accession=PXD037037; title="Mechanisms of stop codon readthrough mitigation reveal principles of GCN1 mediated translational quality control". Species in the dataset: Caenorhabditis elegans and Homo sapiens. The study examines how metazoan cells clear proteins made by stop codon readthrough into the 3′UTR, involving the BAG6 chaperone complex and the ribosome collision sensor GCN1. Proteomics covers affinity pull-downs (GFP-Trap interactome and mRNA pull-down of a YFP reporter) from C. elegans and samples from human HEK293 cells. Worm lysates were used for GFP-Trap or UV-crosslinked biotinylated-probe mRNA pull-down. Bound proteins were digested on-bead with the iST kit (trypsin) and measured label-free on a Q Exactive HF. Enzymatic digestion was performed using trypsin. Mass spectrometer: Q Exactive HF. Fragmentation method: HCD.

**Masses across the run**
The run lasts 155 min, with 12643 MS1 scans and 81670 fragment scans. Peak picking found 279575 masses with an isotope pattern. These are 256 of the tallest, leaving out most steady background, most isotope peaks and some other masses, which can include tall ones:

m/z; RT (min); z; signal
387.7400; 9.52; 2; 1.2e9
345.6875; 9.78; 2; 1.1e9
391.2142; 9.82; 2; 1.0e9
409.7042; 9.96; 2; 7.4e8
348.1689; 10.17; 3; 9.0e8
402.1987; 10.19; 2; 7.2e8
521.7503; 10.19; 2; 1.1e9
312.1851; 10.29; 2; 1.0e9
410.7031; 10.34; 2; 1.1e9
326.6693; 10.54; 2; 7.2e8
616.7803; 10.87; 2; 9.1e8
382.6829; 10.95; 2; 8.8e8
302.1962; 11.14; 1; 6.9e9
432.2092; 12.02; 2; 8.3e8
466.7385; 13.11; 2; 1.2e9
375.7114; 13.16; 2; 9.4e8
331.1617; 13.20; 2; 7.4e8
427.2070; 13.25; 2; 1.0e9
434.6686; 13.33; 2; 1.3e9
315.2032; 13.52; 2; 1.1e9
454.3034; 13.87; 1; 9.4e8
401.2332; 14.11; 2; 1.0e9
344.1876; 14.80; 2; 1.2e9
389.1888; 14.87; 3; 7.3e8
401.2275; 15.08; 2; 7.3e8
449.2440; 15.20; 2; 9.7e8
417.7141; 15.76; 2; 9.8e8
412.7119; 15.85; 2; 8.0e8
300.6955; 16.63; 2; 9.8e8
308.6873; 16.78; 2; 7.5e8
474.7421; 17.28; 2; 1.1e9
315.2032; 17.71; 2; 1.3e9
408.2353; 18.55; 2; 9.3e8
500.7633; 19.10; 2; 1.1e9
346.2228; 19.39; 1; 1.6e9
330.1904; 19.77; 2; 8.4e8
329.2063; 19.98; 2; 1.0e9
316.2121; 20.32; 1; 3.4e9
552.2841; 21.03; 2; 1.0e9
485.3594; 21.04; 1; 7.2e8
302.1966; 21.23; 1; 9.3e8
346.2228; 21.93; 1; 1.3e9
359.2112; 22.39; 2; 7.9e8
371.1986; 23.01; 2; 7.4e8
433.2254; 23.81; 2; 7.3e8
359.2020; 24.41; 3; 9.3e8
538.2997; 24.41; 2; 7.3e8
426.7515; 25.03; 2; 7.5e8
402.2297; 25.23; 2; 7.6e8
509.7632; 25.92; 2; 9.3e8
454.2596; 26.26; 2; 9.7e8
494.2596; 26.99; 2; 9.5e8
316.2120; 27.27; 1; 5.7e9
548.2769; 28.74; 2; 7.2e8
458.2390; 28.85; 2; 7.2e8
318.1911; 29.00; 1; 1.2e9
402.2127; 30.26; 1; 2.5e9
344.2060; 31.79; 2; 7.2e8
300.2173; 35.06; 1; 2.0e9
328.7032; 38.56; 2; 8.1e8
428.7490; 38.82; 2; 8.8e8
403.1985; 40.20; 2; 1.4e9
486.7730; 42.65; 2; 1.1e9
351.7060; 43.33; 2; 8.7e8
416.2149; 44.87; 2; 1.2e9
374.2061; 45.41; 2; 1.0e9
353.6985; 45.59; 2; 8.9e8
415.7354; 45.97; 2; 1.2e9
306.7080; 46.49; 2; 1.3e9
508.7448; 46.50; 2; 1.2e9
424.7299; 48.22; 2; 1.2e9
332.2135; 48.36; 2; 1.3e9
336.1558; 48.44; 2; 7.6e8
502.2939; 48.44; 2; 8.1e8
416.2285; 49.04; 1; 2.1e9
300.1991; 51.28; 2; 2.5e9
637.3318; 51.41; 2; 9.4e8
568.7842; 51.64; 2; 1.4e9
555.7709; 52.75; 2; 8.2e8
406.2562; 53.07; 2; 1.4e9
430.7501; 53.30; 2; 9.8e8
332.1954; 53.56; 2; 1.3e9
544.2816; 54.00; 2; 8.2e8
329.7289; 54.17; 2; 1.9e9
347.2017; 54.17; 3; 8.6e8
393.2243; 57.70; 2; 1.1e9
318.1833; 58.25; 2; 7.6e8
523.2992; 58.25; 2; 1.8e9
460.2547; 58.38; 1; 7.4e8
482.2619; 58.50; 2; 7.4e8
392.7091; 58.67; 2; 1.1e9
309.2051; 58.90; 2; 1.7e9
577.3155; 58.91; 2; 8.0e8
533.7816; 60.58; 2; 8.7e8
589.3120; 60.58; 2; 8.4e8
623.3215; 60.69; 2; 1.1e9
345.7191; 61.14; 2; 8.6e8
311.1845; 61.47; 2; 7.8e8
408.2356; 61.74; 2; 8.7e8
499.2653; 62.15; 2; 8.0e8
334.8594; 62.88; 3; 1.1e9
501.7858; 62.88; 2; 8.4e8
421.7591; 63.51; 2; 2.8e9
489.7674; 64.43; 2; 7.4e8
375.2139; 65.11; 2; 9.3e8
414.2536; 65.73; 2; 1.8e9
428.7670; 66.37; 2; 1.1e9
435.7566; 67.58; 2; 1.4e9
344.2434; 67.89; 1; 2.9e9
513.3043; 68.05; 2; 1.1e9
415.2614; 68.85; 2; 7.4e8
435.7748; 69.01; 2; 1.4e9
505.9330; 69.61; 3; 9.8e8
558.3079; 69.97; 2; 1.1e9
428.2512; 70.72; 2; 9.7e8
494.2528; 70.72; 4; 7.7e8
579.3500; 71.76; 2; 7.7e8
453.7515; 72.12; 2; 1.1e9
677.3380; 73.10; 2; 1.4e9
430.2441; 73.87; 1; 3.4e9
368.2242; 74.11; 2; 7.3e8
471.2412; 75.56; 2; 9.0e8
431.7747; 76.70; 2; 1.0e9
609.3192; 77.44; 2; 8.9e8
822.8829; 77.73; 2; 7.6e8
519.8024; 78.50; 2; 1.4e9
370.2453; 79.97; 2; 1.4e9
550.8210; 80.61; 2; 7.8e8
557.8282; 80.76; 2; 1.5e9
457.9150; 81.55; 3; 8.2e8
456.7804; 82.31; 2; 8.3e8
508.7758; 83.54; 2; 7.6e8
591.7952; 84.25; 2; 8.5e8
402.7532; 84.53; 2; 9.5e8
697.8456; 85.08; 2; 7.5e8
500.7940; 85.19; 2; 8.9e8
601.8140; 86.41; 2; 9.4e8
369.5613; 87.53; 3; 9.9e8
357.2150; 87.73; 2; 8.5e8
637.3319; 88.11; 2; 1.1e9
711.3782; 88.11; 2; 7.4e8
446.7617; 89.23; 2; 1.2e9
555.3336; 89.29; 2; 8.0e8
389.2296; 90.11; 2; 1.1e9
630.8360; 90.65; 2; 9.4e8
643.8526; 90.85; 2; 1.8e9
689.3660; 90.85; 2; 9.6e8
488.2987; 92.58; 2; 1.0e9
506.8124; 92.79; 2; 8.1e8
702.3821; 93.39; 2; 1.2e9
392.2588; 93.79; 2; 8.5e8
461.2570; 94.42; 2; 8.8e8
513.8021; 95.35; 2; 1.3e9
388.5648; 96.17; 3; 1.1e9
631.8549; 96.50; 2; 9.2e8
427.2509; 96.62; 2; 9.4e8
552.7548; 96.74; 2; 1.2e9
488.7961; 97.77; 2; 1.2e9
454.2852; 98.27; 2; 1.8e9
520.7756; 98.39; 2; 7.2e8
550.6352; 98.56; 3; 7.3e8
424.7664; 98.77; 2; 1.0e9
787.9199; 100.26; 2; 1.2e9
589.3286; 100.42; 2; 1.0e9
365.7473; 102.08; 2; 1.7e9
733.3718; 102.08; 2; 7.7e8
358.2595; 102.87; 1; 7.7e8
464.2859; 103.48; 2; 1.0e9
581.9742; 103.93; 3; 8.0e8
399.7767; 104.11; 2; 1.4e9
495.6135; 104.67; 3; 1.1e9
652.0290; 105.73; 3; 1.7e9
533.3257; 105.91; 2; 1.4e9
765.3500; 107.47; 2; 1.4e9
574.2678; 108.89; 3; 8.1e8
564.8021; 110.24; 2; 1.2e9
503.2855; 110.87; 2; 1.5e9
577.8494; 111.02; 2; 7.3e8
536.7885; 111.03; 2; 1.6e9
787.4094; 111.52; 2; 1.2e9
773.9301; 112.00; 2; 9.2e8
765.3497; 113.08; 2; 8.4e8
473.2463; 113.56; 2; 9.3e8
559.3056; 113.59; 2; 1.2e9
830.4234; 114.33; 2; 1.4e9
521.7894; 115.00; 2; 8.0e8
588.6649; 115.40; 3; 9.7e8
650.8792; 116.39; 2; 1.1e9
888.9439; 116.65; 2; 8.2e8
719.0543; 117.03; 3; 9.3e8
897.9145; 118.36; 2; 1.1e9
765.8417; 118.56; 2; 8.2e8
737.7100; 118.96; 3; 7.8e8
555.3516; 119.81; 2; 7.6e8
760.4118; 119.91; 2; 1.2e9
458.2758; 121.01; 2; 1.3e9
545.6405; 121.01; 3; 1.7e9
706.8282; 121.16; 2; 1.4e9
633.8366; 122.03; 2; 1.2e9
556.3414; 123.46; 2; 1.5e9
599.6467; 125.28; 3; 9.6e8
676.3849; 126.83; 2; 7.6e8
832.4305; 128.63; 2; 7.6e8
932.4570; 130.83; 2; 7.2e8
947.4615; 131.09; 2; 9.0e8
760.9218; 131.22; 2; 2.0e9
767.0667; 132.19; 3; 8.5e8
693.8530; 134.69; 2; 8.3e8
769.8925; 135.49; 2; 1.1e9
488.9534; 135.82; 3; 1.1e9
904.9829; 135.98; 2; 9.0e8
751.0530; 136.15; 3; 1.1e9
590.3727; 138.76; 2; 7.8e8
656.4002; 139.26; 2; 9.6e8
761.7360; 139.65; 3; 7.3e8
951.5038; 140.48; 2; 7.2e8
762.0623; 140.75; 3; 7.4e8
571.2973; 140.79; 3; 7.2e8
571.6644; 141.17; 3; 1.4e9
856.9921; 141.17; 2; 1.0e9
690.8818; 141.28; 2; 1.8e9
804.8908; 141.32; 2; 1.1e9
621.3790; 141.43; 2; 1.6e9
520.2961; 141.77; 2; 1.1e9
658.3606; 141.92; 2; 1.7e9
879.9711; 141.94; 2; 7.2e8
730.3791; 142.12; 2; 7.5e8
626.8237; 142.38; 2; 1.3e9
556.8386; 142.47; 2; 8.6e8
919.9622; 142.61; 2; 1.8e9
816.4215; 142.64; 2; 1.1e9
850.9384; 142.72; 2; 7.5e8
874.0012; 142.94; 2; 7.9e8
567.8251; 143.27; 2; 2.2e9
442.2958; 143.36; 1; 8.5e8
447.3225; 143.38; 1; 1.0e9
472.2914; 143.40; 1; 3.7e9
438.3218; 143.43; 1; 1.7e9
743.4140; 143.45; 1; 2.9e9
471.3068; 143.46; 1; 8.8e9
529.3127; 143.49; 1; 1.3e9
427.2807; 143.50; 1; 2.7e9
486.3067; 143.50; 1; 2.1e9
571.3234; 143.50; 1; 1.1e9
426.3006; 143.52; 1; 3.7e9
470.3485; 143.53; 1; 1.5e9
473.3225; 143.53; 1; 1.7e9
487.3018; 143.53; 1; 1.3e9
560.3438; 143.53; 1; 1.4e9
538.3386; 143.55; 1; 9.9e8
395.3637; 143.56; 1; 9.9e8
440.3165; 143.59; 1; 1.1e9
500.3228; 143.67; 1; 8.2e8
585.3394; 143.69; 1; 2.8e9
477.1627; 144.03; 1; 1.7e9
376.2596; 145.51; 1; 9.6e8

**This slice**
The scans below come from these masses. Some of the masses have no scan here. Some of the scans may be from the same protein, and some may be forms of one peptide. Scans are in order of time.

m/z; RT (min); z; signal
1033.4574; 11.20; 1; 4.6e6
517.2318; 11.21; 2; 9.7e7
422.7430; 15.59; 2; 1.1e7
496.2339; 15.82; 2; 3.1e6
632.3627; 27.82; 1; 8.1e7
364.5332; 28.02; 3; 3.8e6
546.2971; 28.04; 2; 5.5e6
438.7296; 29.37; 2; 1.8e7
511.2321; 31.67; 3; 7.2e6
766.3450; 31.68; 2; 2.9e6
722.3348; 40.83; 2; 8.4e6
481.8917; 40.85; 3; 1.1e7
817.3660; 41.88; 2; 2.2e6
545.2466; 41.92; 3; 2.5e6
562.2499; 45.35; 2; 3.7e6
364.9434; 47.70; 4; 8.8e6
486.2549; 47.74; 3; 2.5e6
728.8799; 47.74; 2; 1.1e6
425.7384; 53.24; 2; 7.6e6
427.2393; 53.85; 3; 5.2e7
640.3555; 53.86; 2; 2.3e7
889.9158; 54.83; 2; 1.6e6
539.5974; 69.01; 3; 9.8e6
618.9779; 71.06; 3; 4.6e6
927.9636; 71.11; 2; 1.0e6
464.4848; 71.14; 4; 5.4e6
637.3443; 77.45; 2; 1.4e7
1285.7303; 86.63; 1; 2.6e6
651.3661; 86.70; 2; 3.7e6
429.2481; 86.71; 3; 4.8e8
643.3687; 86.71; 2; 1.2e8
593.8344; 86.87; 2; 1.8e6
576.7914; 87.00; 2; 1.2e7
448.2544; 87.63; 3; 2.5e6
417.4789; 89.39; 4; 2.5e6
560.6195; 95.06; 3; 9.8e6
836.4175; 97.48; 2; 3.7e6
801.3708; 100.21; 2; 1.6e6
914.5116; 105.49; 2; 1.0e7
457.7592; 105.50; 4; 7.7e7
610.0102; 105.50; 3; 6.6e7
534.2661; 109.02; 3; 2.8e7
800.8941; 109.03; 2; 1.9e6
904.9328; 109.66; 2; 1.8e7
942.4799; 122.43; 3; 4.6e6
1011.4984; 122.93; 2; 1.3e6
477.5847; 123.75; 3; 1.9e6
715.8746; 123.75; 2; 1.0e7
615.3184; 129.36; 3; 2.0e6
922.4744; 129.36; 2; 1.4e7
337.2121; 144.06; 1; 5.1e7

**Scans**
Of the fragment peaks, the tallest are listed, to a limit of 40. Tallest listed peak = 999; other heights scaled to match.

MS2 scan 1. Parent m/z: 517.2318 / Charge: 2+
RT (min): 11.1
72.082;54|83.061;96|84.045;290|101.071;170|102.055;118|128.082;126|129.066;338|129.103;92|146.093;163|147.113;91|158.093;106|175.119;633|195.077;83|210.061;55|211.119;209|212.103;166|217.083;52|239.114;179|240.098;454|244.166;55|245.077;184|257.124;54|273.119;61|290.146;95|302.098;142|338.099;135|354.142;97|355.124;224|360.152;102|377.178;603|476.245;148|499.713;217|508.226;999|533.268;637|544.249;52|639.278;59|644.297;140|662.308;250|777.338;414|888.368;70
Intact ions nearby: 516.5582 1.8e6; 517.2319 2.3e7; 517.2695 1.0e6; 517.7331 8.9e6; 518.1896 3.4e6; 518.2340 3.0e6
Possible peptides:
#1 QQDEGVSDR: 0.99
Protein: Large ribosomal subunit protein eL27 (rpl-27, P91914)
Assigned peaks:
72.082	imm V
84.045	imm E-18
101.071	a1
102.055	imm E
158.093	y1-17
175.119	y1
217.083	int(DE-28)
239.114	b2-18
240.098	b2-17
245.077	int(DE)
257.124	b2
273.119	y2-17
290.146	y2
302.098	int(DEG)
354.142	b3-18
355.124	b3-17
360.152	y3-17
377.178	y3
476.245	y4
508.226	precursor-18(2+)
533.268	y5
639.278	b6-18
644.297	y6-18
662.308	y6
777.338	y7
888.368	y8-17

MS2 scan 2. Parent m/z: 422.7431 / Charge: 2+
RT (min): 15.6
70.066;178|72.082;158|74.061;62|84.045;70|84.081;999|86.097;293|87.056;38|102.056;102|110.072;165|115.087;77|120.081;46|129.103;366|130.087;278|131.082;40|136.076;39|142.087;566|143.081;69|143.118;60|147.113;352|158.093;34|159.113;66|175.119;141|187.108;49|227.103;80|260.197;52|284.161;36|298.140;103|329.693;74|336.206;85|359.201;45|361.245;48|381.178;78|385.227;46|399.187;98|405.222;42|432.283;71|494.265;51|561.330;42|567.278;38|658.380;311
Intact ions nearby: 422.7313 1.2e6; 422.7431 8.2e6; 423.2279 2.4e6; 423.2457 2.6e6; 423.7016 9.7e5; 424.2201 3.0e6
Possible peptides:
#1 K(cm)PEATLK: 0.75
Protein: ATP synthase subunit epsilon, mitochondrial (hpo-18, O16298), if the peptide is right
Assigned peaks:
70.066	imm P
74.061	imm T
84.045	imm E-18
84.081	imm K-17
86.097	imm L/I
102.056	imm E
129.103	y1-18
130.087	y1-17
147.113	y1
159.113	a1
260.197	y2
284.161	b2
298.140	int(PEA)
329.693	y6(2+)
361.245	y3
399.187	int(PEAT)
432.283	y4
561.330	y5
567.278	b5-18
658.380	y6

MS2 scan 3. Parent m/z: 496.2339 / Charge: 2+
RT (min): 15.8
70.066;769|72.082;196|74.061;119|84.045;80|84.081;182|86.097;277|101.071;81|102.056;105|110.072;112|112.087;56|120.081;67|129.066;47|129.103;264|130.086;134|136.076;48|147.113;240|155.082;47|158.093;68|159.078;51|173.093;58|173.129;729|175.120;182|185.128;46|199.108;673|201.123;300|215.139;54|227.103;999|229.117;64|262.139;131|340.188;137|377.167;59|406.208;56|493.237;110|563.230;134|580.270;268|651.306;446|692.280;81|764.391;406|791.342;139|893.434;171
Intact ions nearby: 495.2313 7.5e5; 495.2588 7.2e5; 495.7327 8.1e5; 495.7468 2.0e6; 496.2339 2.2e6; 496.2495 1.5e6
Possible peptides:
#1 TVVEGEDDK: 0.99
Protein: J domain-containing protein (dnj-29, Q9U1V9)
Assigned peaks:
72.082	imm V
74.061	a1
84.045	imm E-18
84.081	imm K-17
102.056	imm E
129.103	y1-18
130.086	y1-17
147.113	y1
173.129	a2
201.123	b2
262.139	y2
377.167	y3
563.230	y5
692.280	y6
791.342	y7

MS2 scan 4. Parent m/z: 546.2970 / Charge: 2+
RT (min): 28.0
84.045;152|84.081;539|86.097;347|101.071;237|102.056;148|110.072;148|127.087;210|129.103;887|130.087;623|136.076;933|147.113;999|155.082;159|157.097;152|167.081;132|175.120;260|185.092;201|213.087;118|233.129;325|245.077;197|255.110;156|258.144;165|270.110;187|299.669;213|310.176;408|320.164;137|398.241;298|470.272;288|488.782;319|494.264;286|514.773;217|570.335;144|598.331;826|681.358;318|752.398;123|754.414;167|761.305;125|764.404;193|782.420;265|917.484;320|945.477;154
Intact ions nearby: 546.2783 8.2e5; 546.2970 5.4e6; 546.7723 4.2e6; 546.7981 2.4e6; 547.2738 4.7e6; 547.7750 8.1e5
Possible peptides:
#1 DRVVQPSYK: 0.99
Protein: NADH dehydrogenase [ubiquinone] flavoprotein 3, mitochondrial (nduv-3, Q95XG6)
Assigned peaks:
84.045	imm Q-17
84.081	imm K-17
101.071	imm Q
129.103	y1-18
130.087	y1-17
136.076	imm Y
147.113	y1
157.097	int(PS-28)
167.081	int(PS-18)
185.092	int(PS)
255.110	b2-17
299.669	b5(2+)
310.176	y2
470.272	b4
488.782	y8(2+)
494.264	y4
570.335	a5
598.331	b5
764.404	b7-18
782.420	b7
917.484	a8
945.477	b8
Probably mixed in: GPDAAPGEPGPK (2+, m/z 546.77): b2 155.082, b3 270.110, y4 398.241, y7 681.358, y8 752.398

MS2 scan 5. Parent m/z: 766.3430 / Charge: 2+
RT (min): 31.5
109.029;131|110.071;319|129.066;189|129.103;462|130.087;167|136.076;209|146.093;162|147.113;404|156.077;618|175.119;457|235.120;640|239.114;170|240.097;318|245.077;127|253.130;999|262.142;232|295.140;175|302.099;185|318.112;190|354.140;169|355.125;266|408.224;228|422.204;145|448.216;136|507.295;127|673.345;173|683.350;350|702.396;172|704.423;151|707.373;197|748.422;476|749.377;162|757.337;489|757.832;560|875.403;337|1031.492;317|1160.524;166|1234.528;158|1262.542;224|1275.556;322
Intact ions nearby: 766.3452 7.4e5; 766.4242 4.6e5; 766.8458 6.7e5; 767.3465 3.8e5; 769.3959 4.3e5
Compared with scan 1, the neutral mass is about 498.22 Da heavier. Shifted by that mass: that scan's y1 to 673.345 (y5 here), y3 to 875.403 (y7 here), y5 to 1031.492 (y9 here), y6 to 1160.524 (y10 here), y7 to 1275.556 (y11 here).
Possible peptides:
#1 QQDEGVSDRTYPH: 0.99
Protein: Large ribosomal subunit protein eL27 (rpl-27, P91914)
Assigned peaks:
110.071	imm H
136.076	imm Y
156.077	y1
235.120	y2-18
239.114	b2-18
240.097	b2-17
245.077	int(DE)
253.130	y2
302.099	int(DEG)
354.140	b3-18
355.125	b3-17
673.345	y5
757.337	precursor-18(2+)
757.832	precursor-17(2+)
875.403	y7
1031.492	y9
1160.524	y10
1262.542	b11-17
1275.556	y11

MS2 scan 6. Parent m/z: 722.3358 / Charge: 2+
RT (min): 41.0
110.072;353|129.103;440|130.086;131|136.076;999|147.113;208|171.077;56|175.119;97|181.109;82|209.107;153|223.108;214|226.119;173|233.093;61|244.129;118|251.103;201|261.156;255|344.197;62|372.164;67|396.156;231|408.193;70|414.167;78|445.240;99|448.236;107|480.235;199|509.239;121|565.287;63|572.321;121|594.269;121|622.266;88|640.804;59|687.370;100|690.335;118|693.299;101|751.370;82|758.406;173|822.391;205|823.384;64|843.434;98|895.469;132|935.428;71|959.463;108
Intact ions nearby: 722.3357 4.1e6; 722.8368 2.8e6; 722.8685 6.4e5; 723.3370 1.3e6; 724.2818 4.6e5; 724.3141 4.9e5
Possible peptides:
#1 YSYAHAEITM(ox)NK: 0.99
Protein: NADH dehydrogenase [ubiquinone] flavoprotein 3, mitochondrial (nduv-3, Q95XG6)
Assigned peaks:
110.072	imm H
129.103	y1-18
130.086	y1-17
136.076	imm Y
147.113	y1
223.108	a2
233.093	b2-18
244.129	y2-17
251.103	b2
261.156	y2
396.156	b3-18
408.193	y3
414.167	b3
445.240	y4-64
448.236	y8-64(2+)
480.235	y8(2+)
509.239	y4
594.269	a5
622.266	b5
640.804	y11(2+)
687.370	y6-64
690.335	precursor-64(2+)
693.299	b6
751.370	y6
758.406	y7-64
895.469	y8-64
935.428	b8
959.463	y8

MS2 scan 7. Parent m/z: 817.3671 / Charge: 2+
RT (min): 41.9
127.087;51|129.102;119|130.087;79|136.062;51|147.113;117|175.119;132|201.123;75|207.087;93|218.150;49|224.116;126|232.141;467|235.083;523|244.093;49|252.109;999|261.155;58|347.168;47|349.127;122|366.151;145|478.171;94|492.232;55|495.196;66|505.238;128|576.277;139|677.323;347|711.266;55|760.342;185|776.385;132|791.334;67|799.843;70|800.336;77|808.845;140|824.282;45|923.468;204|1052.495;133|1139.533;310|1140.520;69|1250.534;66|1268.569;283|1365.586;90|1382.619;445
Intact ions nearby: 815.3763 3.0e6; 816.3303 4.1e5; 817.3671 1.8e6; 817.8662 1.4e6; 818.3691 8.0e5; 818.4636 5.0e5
Possible peptides:
#1 NHNESEFVTAGTDGR: 0.99
Protein: U3 small nucleolar RNA-associated protein 13 C-terminal domain-containing protein (CELE_Y53C12B.1, O18215)
Assigned peaks:
175.119	y1
201.123	int(VT)
224.116	a2
232.141	y2
235.083	b2-17
244.093	int(NE)
252.109	b2
347.168	y3
349.127	b3-17
366.151	b3
478.171	b4-17
495.196	b4
505.238	y5
576.277	y6
677.323	y7
711.266	b6
760.342	y14(2+)
776.385	y8
808.845	precursor-17(2+)
923.468	y9
1052.495	y10
1139.533	y11
1268.569	y12
1365.586	y13-17
1382.619	y13

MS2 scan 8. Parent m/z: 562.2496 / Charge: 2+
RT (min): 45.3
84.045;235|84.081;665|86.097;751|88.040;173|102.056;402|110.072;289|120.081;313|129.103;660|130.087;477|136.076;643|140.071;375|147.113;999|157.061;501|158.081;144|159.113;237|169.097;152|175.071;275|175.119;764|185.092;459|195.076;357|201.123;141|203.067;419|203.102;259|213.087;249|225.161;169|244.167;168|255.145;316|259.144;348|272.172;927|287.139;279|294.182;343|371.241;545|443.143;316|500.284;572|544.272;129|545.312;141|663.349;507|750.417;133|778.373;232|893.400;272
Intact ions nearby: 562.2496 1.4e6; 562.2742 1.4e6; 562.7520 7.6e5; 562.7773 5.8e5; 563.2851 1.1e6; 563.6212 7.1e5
Possible peptides:
#1 ETDDYEVPR: 0.99
Protein: J domain-containing protein (dnj-29, Q9U1V9)
Assigned peaks:
84.045	imm E-18
88.040	imm D
102.056	a1
136.076	imm Y
175.119	y1
203.102	a2
213.087	b2-18
255.145	y2-17
272.172	y2
371.241	y3
443.143	b4-18
500.284	y4
663.349	y5
778.373	y6
893.400	y7

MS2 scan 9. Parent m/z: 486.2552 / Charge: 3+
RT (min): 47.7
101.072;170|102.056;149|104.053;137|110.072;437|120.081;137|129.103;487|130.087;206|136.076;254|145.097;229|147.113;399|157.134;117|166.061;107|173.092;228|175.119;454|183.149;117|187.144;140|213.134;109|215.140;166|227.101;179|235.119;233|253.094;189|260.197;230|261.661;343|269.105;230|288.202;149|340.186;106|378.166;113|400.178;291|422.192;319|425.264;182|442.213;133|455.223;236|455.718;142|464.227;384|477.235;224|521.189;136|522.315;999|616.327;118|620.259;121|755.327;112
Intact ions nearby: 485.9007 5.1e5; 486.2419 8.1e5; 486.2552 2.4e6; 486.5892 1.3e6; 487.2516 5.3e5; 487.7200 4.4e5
Possible peptides:
#1 MHHDVTTIPHLR: 0.99
Protein: Alternative N-terminal open reading frame of ZYX-1 (azyx-1, A0A9J5HVW4)
Assigned peaks:
104.053	imm M
110.072	imm H
175.119	y1
213.134	y3(2+)
261.661	y4(2+)
269.105	b2
288.202	y2
378.166	a3
425.264	y3
521.189	b4
522.315	y4
620.259	b5

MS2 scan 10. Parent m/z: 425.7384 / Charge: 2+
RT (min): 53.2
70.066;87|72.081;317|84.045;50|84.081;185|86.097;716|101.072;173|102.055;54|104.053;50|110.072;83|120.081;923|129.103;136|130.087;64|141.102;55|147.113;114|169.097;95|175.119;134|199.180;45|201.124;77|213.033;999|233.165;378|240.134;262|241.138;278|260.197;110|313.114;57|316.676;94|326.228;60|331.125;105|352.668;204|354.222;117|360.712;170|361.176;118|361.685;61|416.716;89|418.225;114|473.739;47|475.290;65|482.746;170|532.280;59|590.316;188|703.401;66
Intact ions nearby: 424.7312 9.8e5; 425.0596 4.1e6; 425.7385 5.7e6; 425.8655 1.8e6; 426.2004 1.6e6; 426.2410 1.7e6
Possible peptides:
#1 FIDSQLK: 0.85
Protein: Ig-like domain-containing protein (mrps-27, G5ECC9)
Assigned peaks:
84.045	imm Q-17
84.081	imm K-17
86.097	imm L/I
101.072	imm Q
120.081	imm F
129.103	y1-18
130.087	y1-17
147.113	y1
233.165	a2
260.197	y2
313.114	int(DSQ-18)
331.125	int(DSQ)
475.290	y4
590.316	y5
703.401	y6

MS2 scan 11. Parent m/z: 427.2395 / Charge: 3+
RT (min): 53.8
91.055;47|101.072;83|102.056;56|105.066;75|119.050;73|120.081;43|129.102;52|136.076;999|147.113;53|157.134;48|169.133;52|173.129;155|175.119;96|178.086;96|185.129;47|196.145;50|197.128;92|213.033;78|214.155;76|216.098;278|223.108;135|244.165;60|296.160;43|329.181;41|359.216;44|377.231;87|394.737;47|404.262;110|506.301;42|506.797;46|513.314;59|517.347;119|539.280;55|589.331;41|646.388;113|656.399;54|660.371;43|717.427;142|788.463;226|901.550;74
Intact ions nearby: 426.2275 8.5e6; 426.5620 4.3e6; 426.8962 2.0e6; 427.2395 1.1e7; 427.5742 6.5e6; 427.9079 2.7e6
Possible peptides:
#1 YSQIAAEITRK: 0.99
Protein: ATP synthase subunit epsilon, mitochondrial (hpo-18, O16298)
Assigned peaks:
101.072	imm Q
102.056	imm E
129.102	y1-18
136.076	imm Y
147.113	y1
157.134	int(IA-28)
185.129	int(IA)
216.098	int(SQ)
223.108	a2
329.181	int(SQI)
359.216	y6(2+)
394.737	y7(2+)
404.262	y3
506.301	y9-18(2+)
506.797	y9-17(2+)
517.347	y4
646.388	y5
717.427	y6
788.463	y7
901.550	y8

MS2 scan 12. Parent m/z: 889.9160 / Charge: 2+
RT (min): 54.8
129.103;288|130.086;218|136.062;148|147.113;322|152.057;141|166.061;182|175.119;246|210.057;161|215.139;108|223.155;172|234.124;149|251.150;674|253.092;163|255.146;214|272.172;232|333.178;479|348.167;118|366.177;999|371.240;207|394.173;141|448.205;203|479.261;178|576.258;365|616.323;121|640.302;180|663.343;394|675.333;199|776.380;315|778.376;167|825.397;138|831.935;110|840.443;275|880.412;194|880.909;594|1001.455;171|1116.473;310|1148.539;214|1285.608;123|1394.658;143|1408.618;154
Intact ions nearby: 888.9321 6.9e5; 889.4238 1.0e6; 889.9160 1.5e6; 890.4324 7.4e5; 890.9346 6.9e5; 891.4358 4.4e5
Relative to scan 8, the neutral mass is about 655.33 Da heavier. Recurring here: scan 8's y1, y2, y3, y5 and y6.
Possible peptides:
#1 EIQERETDDYEVPR: 0.99
Protein: J domain-containing protein (dnj-29, Q9U1V9)
Assigned peaks:
175.119	y1
215.139	a2
255.146	y2-17
272.172	y2
371.240	y3
640.302	y10(2+)
663.343	y5
778.376	y6
825.397	y13(2+)
880.909	precursor-18(2+)
1001.455	b8
1116.473	b9
1408.618	y11

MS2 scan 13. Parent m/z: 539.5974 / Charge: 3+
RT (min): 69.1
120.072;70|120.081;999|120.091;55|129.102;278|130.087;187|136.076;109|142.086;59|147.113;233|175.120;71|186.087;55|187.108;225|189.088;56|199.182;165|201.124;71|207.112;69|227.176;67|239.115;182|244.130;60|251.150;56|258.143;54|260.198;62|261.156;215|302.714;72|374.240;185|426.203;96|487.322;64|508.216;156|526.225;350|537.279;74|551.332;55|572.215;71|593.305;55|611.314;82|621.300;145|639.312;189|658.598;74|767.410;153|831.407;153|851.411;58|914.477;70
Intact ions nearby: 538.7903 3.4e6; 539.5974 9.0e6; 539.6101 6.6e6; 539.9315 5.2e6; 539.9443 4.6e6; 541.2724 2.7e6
Possible peptides:
#1 HTTADIFSEM(ox)AHIK: 0.90
Protein: Nematode cuticle collagen N-terminal domain-containing protein (col-139, Q20282)
Assigned peaks:
120.081	imm F
129.102	y1-18
130.087	y1-17
147.113	y1
239.115	b2
251.150	int(HI)
260.198	y2
508.216	b5-18
526.225	b5
537.279	y9-18(2+)
551.332	y5-64
611.314	a6
621.300	b6-18
639.312	b6
767.410	y7-64
831.407	y7
914.477	y8-64

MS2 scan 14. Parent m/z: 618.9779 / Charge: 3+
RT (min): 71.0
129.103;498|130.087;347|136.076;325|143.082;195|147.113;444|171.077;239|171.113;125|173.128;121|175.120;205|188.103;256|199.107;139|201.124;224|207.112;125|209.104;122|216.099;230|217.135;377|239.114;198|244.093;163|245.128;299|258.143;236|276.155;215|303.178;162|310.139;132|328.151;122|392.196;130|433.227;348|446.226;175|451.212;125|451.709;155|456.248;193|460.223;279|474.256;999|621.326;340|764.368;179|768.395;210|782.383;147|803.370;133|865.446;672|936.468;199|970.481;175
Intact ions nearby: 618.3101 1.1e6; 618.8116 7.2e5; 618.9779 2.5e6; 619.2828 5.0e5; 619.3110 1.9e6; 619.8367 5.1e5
Possible peptides:
#1 NTQTHTVHAPFFPTEK: 0.99
Protein: J domain-containing protein (dnj-29, Q9U1V9)
Assigned peaks:
129.103	y1-18
130.087	y1-17
147.113	y1
171.113	int(PT-28)
173.128	int(TV-28)
188.103	a2
199.107	int(PT)
201.124	int(TV)
209.104	int(HA)
216.099	b2
217.135	int(PF-28)
239.114	int(TH)
245.128	int(PF)
258.143	y2-18
276.155	y2
310.139	int(PTE-18)
328.151	int(PTE)
392.196	int(PFF)
433.227	y7(2+)
451.212	b8-18(2+)
451.709	b8-17(2+)
456.248	y4-18
460.223	b8(2+)
474.256	y4
621.326	y5
764.368	b7-18
768.395	y6
782.383	b7
865.446	y7

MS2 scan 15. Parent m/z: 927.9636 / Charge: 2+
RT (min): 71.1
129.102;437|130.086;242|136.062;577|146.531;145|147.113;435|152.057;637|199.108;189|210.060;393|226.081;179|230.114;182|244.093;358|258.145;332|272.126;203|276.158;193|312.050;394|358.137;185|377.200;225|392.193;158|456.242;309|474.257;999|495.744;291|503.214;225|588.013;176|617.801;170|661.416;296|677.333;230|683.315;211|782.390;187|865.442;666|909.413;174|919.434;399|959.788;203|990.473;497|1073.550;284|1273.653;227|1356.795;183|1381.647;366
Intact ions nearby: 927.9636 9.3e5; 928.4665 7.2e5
Same neutral mass as scan 14, in a different charge state and at about the same time. Recurring here: scan 14's b7, y1, y2, y4 and y7.
Possible peptides:
#1 NTQTHTVHAPFFPTEK: 0.99
Protein: J domain-containing protein (dnj-29, Q9U1V9)
Assigned peaks:
129.102	y1-18
130.086	y1-17
147.113	y1
199.108	int(PT)
230.114	int(TQ)
258.145	y2-18
276.158	y2
377.200	y3
456.242	y4-18
474.257	y4
495.744	b9(2+)
617.801	b11(2+)
683.315	b6
782.390	b7
865.442	y7
919.434	b8
990.473	b9
1073.550	y9
1273.653	y11
1381.647	b12

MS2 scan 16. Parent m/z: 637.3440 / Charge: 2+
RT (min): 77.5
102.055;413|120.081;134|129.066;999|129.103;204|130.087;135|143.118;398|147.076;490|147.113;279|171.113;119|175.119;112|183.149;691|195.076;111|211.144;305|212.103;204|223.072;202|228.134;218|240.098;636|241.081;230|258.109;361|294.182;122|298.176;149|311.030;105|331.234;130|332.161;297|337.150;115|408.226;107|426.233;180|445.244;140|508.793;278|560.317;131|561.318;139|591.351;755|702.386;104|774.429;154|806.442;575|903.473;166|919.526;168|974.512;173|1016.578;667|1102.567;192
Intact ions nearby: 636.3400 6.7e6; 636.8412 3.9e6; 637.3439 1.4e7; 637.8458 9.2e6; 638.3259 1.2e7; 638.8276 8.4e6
Possible peptides:
#1 EQPLSQPYALK: 0.99
Protein: J domain-containing protein (dnj-29, Q9U1V9)
Assigned peaks:
102.055	a1
129.103	y1-18
130.087	y1-17
147.113	y1
183.149	int(PL-28)
211.144	int(PL)
240.098	b2-18
241.081	b2-17
258.109	b2
298.176	int(PLS)
331.234	y3
332.161	int(PYA)
337.150	b3-18
426.233	int(QPLS)
445.244	int(PYAL)
508.793	y9(2+)
591.351	y5
702.386	y6-17
806.442	y7
919.526	y8
1016.578	y9

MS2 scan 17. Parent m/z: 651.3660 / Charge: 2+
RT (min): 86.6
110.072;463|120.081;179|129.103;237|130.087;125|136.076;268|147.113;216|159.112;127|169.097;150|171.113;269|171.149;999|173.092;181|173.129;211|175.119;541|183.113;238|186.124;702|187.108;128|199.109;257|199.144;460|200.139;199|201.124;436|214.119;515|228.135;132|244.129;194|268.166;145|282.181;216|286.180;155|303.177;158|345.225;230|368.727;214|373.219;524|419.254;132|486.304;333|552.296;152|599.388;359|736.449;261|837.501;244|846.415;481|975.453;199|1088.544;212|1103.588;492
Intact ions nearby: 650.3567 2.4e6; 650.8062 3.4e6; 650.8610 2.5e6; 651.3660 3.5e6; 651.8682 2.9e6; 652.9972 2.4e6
Possible peptides: no confident match

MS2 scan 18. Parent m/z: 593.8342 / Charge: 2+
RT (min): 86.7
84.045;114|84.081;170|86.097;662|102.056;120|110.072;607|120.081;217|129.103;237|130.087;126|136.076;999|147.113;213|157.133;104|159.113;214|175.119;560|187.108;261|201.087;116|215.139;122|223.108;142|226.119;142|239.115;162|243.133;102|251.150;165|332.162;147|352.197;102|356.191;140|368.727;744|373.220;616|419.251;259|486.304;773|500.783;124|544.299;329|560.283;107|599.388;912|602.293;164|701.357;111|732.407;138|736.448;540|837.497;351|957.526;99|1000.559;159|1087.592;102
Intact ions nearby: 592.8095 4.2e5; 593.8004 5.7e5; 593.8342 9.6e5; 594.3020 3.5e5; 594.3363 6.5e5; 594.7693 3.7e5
Possible peptides:
#1 VSYTHLLPTR: 0.99
Protein: Large ribosomal subunit protein eL27 (rpl-27, P91914)
Assigned peaks:
86.097	imm L/I
110.072	imm H
136.076	imm Y
159.113	a2
175.119	y1
187.108	b2
239.115	int(TH)
251.150	int(HL)
332.162	b3-18
352.197	int(THL)
356.191	y3-17
368.727	y6(2+)
373.220	y3
419.251	y7(2+)
486.304	y4
500.783	y8(2+)
544.299	y9(2+)
599.388	y5
701.357	b6
736.448	y6
837.497	y7
1000.559	y8
1087.592	y9

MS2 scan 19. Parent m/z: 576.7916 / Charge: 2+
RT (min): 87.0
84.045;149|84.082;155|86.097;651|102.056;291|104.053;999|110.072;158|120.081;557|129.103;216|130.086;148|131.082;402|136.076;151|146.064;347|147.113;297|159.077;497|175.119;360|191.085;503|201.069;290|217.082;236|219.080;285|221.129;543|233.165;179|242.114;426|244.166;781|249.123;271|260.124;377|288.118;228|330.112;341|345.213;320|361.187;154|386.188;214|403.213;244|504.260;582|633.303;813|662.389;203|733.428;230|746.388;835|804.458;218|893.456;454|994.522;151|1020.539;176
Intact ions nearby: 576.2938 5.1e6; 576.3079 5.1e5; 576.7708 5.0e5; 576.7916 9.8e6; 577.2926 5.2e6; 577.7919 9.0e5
Possible peptides:
#1 SATFIETPMR: 0.99
Protein: Alternative N-terminal open reading frame of ZYX-1 (azyx-1, A0A9J5HVW4)
Assigned peaks:
84.045	imm E-18
86.097	imm L/I
102.056	imm E
104.053	imm M
120.081	imm F
131.082	a2
159.077	b2
175.119	y1
221.129	int(TF-28)
242.114	b3-18
249.123	int(TF)
260.124	b3
386.188	y3-17
403.213	y3
504.260	y4
633.303	y5
746.388	y6
893.456	y7

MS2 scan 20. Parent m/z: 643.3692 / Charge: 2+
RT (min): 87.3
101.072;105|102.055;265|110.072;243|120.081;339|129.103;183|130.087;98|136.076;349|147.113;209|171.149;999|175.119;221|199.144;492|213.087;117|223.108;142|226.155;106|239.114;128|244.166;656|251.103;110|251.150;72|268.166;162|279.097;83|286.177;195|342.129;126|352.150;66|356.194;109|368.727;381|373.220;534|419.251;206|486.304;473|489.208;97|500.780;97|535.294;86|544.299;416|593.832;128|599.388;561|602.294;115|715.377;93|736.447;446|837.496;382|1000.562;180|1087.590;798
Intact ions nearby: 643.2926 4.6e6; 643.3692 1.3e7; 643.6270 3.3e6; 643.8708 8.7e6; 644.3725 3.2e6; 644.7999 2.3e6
Against scan 18, this peptide measures about 99.07 Da heavier. Recurring here: scan 18's y6, y6(2+), y7, y7(2+), y8, y8(2+), y9 and y9(2+). Moved by the same mass: scan 18's b2 to 286.177 (b3 here).
Possible peptides:
#1 VVSYTHLLPTR: 0.99
Protein: Large ribosomal subunit protein eL27 (rpl-27, P91914)
Assigned peaks:
110.072	imm H
136.076	imm Y
171.149	a2
175.119	y1
199.144	b2
223.108	int(SY-28)
239.114	int(TH)
251.103	int(SY)
251.150	int(HL)
268.166	b3-18
286.177	b3
352.150	int(SYT)
356.194	y3-17
368.727	y6(2+)
373.220	y3
419.251	y7(2+)
486.304	y4
489.208	int(SYTH)
500.780	y8(2+)
535.294	y9-18(2+)
544.299	y9(2+)
593.832	y10(2+)
599.388	y5
736.447	y6
837.496	y7
1000.562	y8
1087.590	y9

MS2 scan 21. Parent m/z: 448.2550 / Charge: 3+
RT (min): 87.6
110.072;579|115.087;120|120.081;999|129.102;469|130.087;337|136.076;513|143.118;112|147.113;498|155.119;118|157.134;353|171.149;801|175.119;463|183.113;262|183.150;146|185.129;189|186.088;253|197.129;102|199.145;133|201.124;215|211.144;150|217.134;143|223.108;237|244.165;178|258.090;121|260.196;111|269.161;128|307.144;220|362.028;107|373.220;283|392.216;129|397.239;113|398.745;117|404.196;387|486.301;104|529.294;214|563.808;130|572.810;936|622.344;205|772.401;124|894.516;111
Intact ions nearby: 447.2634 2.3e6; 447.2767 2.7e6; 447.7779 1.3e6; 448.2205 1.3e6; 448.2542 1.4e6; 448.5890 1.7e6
Relative to scan 20, this peptide measures about 57.02 Da heavier. Shared peaks include that scan's b2, y1, y3 and y4. Moved by the same mass, divided by the ion's charge: that scan's y6(2+) to 397.239, y7 to 894.516, y8(2+) to 529.294, y9(2+) to 572.810, y10(2+) to 622.344.
Possible peptides:
#1 VVSYTH(cam)LLPTR: 0.75
Protein: Large ribosomal subunit protein eL27 (rpl-27, P91914), if the peptide is right
Assigned peaks:
110.072	imm H
136.076	imm Y
171.149	a2
175.119	y1
183.150	int(LP-28)
199.145	b2
211.144	int(LP)
373.220	y3
397.239	y6(2+)
486.301	y4
529.294	y8(2+)
563.808	y9-18(2+)
572.810	y9(2+)
622.344	y10(2+)
894.516	y7

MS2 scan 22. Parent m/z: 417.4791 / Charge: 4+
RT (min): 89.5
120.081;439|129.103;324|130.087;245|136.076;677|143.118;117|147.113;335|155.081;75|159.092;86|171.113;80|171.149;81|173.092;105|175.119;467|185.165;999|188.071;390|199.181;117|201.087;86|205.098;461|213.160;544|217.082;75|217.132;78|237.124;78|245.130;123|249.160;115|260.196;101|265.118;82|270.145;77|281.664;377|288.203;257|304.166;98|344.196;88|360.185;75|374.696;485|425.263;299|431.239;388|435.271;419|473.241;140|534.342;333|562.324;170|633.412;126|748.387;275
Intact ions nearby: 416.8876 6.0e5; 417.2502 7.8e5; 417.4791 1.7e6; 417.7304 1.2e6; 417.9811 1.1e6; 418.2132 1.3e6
Possible peptides:
#1 VLYTSELLGEHHIR: 0.99
Protein: UBX domain-containing protein 6 (ubxn-6, Q8WTJ4)
Assigned peaks:
136.076	imm Y
143.118	int(LG-28)
171.113	int(LG)
175.119	y1
185.165	a2
213.160	b2
217.082	int(SE)
237.124	int(YT-28)
265.118	int(YT)
281.664	y4(2+)
288.203	y2
374.696	y6(2+)
425.263	y3
431.239	y7(2+)
562.324	y4
748.387	y6

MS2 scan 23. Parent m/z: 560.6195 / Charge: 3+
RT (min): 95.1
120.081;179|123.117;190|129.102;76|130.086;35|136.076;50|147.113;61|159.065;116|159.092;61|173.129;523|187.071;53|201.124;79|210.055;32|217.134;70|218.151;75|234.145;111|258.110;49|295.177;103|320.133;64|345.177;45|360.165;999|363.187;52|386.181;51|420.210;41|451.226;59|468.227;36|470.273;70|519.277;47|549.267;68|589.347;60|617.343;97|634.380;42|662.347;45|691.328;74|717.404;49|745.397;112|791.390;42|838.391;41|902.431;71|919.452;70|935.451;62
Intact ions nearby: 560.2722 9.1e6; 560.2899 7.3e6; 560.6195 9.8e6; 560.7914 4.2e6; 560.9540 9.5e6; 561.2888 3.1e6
Possible peptides:
#1 LREAFQPFGDVSDAK: 0.99
Protein: Cytotoxic granule-associated RNA binding protein tiar-1 (tiar-1, Q95QV8)
Assigned peaks:
120.081	imm F
129.102	y1-18
130.086	y1-17
147.113	y1
201.124	y2-17
218.151	y2
420.210	y4
468.227	y9(2+)
470.273	b4
519.277	y5
589.347	a5
617.343	b5
691.328	y7
717.404	a6
745.397	b6
838.391	y8
935.451	y9

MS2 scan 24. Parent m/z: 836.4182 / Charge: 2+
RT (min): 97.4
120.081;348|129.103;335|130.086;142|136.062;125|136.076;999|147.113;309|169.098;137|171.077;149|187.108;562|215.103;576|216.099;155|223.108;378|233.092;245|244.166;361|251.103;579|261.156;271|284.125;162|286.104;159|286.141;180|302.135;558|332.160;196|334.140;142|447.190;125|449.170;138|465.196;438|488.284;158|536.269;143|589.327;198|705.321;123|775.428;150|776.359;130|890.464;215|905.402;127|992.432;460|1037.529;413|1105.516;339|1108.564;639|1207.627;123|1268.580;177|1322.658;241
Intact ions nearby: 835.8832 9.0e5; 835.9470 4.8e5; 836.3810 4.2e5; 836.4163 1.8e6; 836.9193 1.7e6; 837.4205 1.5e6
Possible peptides:
#1 YSVDVAFDK(cm)TNINK: 0.75
Protein: Large ribosomal subunit protein eL27 (rpl-27, P91914), if the peptide is right
Assigned peaks:
120.081	imm F
129.103	y1-18
130.086	y1-17
136.076	imm Y
147.113	y1
169.098	int(SV-18)
187.108	int(SV)
215.103	int(VD)
216.099	int(TN)
223.108	a2
233.092	b2-18
251.103	b2
261.156	y2
286.141	int(DVA)
302.135	int(DK(cm))
332.160	b3-18
334.140	int(AFD)
447.190	b4-18
465.196	b4
488.284	y4
589.327	y5
775.428	y6
890.464	y7
1037.529	y8
1108.564	y9
1207.627	y10
1322.658	y11

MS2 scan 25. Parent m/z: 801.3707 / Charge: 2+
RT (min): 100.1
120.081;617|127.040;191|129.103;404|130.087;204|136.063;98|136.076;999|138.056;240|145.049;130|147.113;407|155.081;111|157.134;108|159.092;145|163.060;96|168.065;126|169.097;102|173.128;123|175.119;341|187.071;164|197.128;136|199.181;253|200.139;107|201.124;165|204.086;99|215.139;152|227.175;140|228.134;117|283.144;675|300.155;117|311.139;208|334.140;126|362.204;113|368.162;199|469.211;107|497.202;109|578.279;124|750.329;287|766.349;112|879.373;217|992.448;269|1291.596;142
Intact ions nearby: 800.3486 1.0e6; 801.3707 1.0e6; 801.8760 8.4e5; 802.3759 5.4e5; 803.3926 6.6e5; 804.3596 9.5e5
Possible peptides:
#1 YFGEILEGDSENTK: 0.99
Protein: MATH (Meprin-associated Traf homology) domain containing (C49A9.6, O44150)
Assigned peaks:
120.081	imm F
129.103	y1-18
130.087	y1-17
136.076	imm Y
147.113	y1
187.071	int(GE)
199.181	int(IL-28)
227.175	int(IL)
283.144	a2
300.155	int(GEI)
311.139	b2
334.140	int(FGE)
362.204	y3
368.162	b3
469.211	a4
497.202	b4
578.279	y5
750.329	y7
879.373	y8
992.448	y9
1291.596	y12

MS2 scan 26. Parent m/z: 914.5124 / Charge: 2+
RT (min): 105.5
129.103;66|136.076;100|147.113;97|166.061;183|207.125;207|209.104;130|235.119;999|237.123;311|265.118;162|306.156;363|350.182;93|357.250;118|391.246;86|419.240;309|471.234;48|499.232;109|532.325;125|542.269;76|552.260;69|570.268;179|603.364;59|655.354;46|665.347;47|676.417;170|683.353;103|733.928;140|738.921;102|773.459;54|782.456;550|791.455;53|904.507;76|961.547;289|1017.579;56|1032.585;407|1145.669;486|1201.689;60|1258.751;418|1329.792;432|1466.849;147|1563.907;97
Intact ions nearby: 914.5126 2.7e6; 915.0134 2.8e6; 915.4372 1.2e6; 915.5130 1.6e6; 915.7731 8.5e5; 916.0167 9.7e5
Possible peptides:
#1 TYPHAIIAGIDRYPLK: 0.99
Protein: Large ribosomal subunit protein eL27 (rpl-27, P91914)
Assigned peaks:
129.103	y1-18
136.076	imm Y
147.113	y1
207.125	int(PH-28)
209.104	int(HA)
235.119	int(PH)
237.123	a2
265.118	b2
306.156	int(PHA)
357.250	y3
419.240	int(PHAI)
471.234	a4
499.232	b4
532.325	int(PHAII)
542.269	a5
552.260	b5-18
570.268	b5
603.364	int(PHAIIA)
655.354	a6
665.347	b6-18
676.417	y5
683.353	b6
733.928	y13(2+)
782.456	y14(2+)
961.547	y8
1032.585	y9
1145.669	y10
1258.751	y11
1329.792	y12
1466.849	y13
1563.907	y14

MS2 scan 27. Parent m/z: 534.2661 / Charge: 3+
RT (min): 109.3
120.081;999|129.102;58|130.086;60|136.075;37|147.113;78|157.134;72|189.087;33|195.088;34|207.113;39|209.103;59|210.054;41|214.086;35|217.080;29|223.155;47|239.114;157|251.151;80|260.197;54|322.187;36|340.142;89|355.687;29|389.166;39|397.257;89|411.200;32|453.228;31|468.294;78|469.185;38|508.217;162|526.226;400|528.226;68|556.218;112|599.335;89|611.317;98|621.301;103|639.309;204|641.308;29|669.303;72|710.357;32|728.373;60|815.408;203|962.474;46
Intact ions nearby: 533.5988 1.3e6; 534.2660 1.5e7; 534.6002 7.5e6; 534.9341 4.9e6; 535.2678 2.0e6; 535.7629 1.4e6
Relative to scan 13, the neutral mass is about 15.99 Da lighter. Shared peaks include scan 13's b2, b5, b6, y1 and y2. Moved by the same mass: that scan's y7 to 815.408.
Possible peptides:
#1 HTTADIFSEMAHIK: 0.99
Protein: Nematode cuticle collagen N-terminal domain-containing protein (col-139, Q20282)
Assigned peaks:
120.081	imm F
129.102	y1-18
130.086	y1-17
147.113	y1
189.087	int(SE-28)
209.103	int(AH)
217.080	int(SE)
223.155	int(HI-28)
239.114	b2
251.151	int(HI)
260.197	y2
322.187	int(AHI)
340.142	int(MAH)
355.687	y6-18(2+)
389.166	int(TTAD)
397.257	y3
411.200	b4
453.228	int(MAHI)
468.294	y4
469.185	int(EMAH)
508.217	b5-18
526.226	b5
599.335	y5
611.317	a6
621.301	b6-18
639.309	b6
710.357	y6-18
728.373	y6
815.408	y7
962.474	y8

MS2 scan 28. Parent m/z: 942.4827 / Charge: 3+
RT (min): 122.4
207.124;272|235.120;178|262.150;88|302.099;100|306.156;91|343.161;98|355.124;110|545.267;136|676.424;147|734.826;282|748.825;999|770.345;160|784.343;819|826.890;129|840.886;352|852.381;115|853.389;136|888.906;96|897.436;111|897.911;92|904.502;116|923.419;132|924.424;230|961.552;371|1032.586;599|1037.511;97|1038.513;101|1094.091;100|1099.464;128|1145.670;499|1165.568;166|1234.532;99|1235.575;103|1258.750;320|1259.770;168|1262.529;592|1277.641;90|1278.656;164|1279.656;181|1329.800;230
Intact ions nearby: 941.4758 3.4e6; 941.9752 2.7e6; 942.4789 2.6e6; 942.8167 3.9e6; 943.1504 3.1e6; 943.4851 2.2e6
Compared with scan 26, this peptide measures about 997.42 Da heavier. Shared peaks include scan 26's y5, y8, y9, y10, y11 and y12. Shifted by that mass: that scan's b2 to 1262.529 (b11 here).
Possible peptides:
#1 (pyro)-QQDEGVSDRTYPHAIIAGIDRYPLK: 0.90
Protein: Large ribosomal subunit protein eL27 (rpl-27, P91914)
Assigned peaks:
207.124	int(PH-28)
235.120	int(PH)
302.099	int(DEG)
306.156	int(PHA)
355.124	b3
676.424	y5
748.825	b13(2+)
784.343	b14(2+)
840.886	b15(2+)
888.906	b16-17(2+)
897.436	b16(2+)
924.424	b17-17(2+)
961.552	y8
1032.586	y9
1099.464	b10
1145.670	y10
1234.532	a11
1258.750	y11
1262.529	b11
1329.800	y12

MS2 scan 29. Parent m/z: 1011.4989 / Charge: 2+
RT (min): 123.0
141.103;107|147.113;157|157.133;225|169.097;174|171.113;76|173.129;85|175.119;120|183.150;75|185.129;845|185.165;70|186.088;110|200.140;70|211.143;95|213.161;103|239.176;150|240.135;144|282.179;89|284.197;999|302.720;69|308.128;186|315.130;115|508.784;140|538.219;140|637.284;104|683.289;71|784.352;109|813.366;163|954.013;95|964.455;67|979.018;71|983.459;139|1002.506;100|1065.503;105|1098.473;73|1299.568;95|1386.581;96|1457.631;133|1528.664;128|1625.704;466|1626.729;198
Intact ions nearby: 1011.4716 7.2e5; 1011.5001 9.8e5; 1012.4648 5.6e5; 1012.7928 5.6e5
Possible peptides: no confident match

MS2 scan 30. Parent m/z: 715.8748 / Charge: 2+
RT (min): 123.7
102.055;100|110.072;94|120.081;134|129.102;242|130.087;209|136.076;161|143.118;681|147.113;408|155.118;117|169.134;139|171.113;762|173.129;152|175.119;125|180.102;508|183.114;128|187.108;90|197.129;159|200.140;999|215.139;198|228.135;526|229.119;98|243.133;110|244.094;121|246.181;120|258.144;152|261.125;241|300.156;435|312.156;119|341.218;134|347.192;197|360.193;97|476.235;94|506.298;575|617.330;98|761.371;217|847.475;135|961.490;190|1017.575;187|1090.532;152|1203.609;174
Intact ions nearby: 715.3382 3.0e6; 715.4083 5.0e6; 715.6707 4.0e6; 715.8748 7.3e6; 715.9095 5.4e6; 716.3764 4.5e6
Possible peptides:
#1 NILESIGEVEEAK: 0.99
Protein: Ig-like domain-containing protein (mrps-27, G5ECC9)
Assigned peaks:
102.055	imm E
129.102	y1-18
130.087	y1-17
147.113	y1
200.140	a2
228.135	b2
258.144	int(SIG)
300.156	int(IGE)
341.218	b3
347.192	y3
476.235	y4
761.371	y7
961.490	y9
1090.532	y10
1203.609	y11

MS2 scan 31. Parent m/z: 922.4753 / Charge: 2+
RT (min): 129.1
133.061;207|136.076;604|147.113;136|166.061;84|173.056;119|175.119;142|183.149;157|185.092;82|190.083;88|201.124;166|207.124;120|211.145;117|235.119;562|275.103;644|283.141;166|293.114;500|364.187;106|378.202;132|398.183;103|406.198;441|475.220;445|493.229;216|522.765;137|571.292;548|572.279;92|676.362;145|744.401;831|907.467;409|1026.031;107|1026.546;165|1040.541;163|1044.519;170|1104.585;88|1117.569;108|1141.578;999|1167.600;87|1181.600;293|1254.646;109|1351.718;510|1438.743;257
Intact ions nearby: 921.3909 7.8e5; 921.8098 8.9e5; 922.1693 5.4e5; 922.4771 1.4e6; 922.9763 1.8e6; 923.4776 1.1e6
Possible peptides:
#1 (ac)-SYLSPLPHYPSQSLGR: 0.99
Protein: Alternative N-terminal open reading frame of ZYX-1 (azyx-1, A0A9J5HVW4)
Assigned peaks:
136.076	imm Y
175.119	y1
183.149	int(PL-28)
185.092	int(SP)
201.124	int(LS)
207.124	int(PH-28)
211.145	int(PL)
235.119	int(PH)
275.103	b2-18
293.114	b2
364.187	int(YLS)
378.202	a3
398.183	int(PHY)
406.198	b3
475.220	b4-18
493.229	b4
522.765	y9(2+)
571.292	y10(2+)
572.279	b5-18
676.362	y12(2+)
744.401	y7
907.467	y8
1044.519	y9
1141.578	y10
1351.718	y12
1438.743	y13

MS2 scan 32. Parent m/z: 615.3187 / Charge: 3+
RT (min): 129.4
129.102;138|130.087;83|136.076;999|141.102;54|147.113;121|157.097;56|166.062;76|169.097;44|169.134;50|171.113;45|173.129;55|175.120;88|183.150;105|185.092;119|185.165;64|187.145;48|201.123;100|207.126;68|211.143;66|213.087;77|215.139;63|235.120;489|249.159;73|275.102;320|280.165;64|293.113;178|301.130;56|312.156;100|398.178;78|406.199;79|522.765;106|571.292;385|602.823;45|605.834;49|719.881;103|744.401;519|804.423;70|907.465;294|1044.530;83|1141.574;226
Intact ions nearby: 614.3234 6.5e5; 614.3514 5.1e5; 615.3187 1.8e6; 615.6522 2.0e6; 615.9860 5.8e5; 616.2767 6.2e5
Same neutral mass as scan 31, in a different charge state and at about the same time. Shared peaks include scan 31's b3, y1, y7, y8, y9, y9(2+), y10 and y10(2+).
Possible peptides:
#1 (ac)-SYLSPLPHYPSQSLGR: 0.90
Protein: Alternative N-terminal open reading frame of ZYX-1 (azyx-1, A0A9J5HVW4)
Assigned peaks:
136.076	imm Y
157.097	int(SP-28)
171.113	int(LG)
173.129	int(LS-28)
175.120	y1
183.150	int(PL-28)
185.092	int(SP)
201.123	int(LS)
207.126	int(PH-28)
211.143	int(PL)
235.120	int(PH)
275.102	b2-18
293.113	b2
301.130	int(HY)
406.199	b3
522.765	y9(2+)
571.292	y10(2+)
719.881	y13(2+)
744.401	y7
907.465	y8
1044.530	y9
1141.574	y10

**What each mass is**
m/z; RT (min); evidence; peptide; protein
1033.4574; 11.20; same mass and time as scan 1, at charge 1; QQDEGVSDR; rpl-27
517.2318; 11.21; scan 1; QQDEGVSDR; rpl-27
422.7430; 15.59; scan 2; K(cm)PEATLK (uncertain); hpo-18, if the peptide is right
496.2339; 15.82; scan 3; TVVEGEDDK; dnj-29
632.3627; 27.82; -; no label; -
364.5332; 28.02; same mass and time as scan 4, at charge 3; DRVVQPSYK; nduv-3
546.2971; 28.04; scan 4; DRVVQPSYK; nduv-3
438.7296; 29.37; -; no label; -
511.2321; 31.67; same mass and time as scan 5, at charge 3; QQDEGVSDRTYPH; rpl-27
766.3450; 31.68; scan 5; QQDEGVSDRTYPH; rpl-27
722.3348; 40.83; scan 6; YSYAHAEITM(ox)NK; nduv-3
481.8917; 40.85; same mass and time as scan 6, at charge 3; YSYAHAEITM(ox)NK; nduv-3
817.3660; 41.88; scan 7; NHNESEFVTAGTDGR; U3 small nucleolar RNA-associated protein 13 C-terminal domain-containing protein (O18215)
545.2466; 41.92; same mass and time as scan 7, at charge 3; NHNESEFVTAGTDGR; U3 small nucleolar RNA-associated protein 13 C-terminal domain-containing protein (O18215)
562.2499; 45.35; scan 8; ETDDYEVPR; dnj-29
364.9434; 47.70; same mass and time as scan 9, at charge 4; MHHDVTTIPHLR; azyx-1
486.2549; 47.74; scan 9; MHHDVTTIPHLR; azyx-1
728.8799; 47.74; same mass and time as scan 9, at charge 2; MHHDVTTIPHLR; azyx-1
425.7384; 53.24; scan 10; FIDSQLK; mrps-27
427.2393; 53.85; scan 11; YSQIAAEITRK; hpo-18
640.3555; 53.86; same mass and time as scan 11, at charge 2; YSQIAAEITRK; hpo-18
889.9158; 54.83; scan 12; EIQERETDDYEVPR; dnj-29
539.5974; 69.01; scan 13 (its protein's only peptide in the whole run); HTTADIFSEM(ox)AHIK; col-139 (rests on one peptide)
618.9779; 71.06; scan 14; NTQTHTVHAPFFPTEK; dnj-29
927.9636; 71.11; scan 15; NTQTHTVHAPFFPTEK; dnj-29
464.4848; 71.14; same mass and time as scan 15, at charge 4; NTQTHTVHAPFFPTEK; dnj-29
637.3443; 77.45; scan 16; EQPLSQPYALK; dnj-29
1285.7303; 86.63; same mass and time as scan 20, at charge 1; VVSYTHLLPTR; rpl-27
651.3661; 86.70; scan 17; no label; -
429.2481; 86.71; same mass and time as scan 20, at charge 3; VVSYTHLLPTR; rpl-27
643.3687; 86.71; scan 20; VVSYTHLLPTR; rpl-27
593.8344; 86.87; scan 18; VSYTHLLPTR; rpl-27
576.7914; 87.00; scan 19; SATFIETPMR; azyx-1
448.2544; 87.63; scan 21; VVSYTH(cam)LLPTR (uncertain); rpl-27, if the peptide is right
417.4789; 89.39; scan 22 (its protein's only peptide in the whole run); VLYTSELLGEHHIR; ubxn-6 (rests on one peptide)
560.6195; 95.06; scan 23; LREAFQPFGDVSDAK; tiar-1
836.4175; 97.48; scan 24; YSVDVAFDK(cm)TNINK (uncertain); rpl-27, if the peptide is right
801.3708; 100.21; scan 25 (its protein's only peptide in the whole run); YFGEILEGDSENTK; C49A9.6 (rests on one peptide)
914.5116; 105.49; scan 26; TYPHAIIAGIDRYPLK; rpl-27
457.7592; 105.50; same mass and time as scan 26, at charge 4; TYPHAIIAGIDRYPLK; rpl-27
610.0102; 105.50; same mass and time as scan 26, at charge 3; TYPHAIIAGIDRYPLK; rpl-27
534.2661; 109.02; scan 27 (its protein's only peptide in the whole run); HTTADIFSEMAHIK; col-139 (rests on one peptide)
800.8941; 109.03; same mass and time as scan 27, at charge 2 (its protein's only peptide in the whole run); HTTADIFSEMAHIK; col-139 (rests on one peptide)
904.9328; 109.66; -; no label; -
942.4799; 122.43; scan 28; (pyro)-QQDEGVSDRTYPHAIIAGIDRYPLK; rpl-27
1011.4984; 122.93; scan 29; no label; -
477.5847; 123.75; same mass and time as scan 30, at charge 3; NILESIGEVEEAK; mrps-27
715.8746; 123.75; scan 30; NILESIGEVEEAK; mrps-27
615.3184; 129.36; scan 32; (ac)-SYLSPLPHYPSQSLGR; azyx-1
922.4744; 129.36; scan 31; (ac)-SYLSPLPHYPSQSLGR; azyx-1
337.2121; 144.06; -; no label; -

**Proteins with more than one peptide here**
- Scans 1, 5, 18, 20, 26 and 28: 6 peptides of Large ribosomal subunit protein eL27 (rpl-27, P91914). These scans cover residues 28-52 and 74-84 of its 136 residues. Scans 21 and 24 may belong here too.
- Scans 3, 8, 12, 14, 15 and 16: 5 peptides of J domain-containing protein (dnj-29, Q9U1V9). These scans cover residues 266-279, 293-303, 448-456 and 626-641 of its 752 residues.
- Scans 4 and 6: 2 peptides of NADH dehydrogenase [ubiquinone] flavoprotein 3, mitochondrial (nduv-3, Q95XG6). These scans cover residues 53-73 of its 83 residues.
- Scans 9, 19, 31 and 32: 3 peptides of Alternative N-terminal open reading frame of ZYX-1 (azyx-1, A0A9J5HVW4). These scans cover residues 2-17, 61-72 and 157-166 of its 166 residues.
- Scans 10 and 30: 2 peptides of Ig-like domain-containing protein (mrps-27, G5ECC9). These scans cover residues 254-260 and 307-319 of its 424 residues.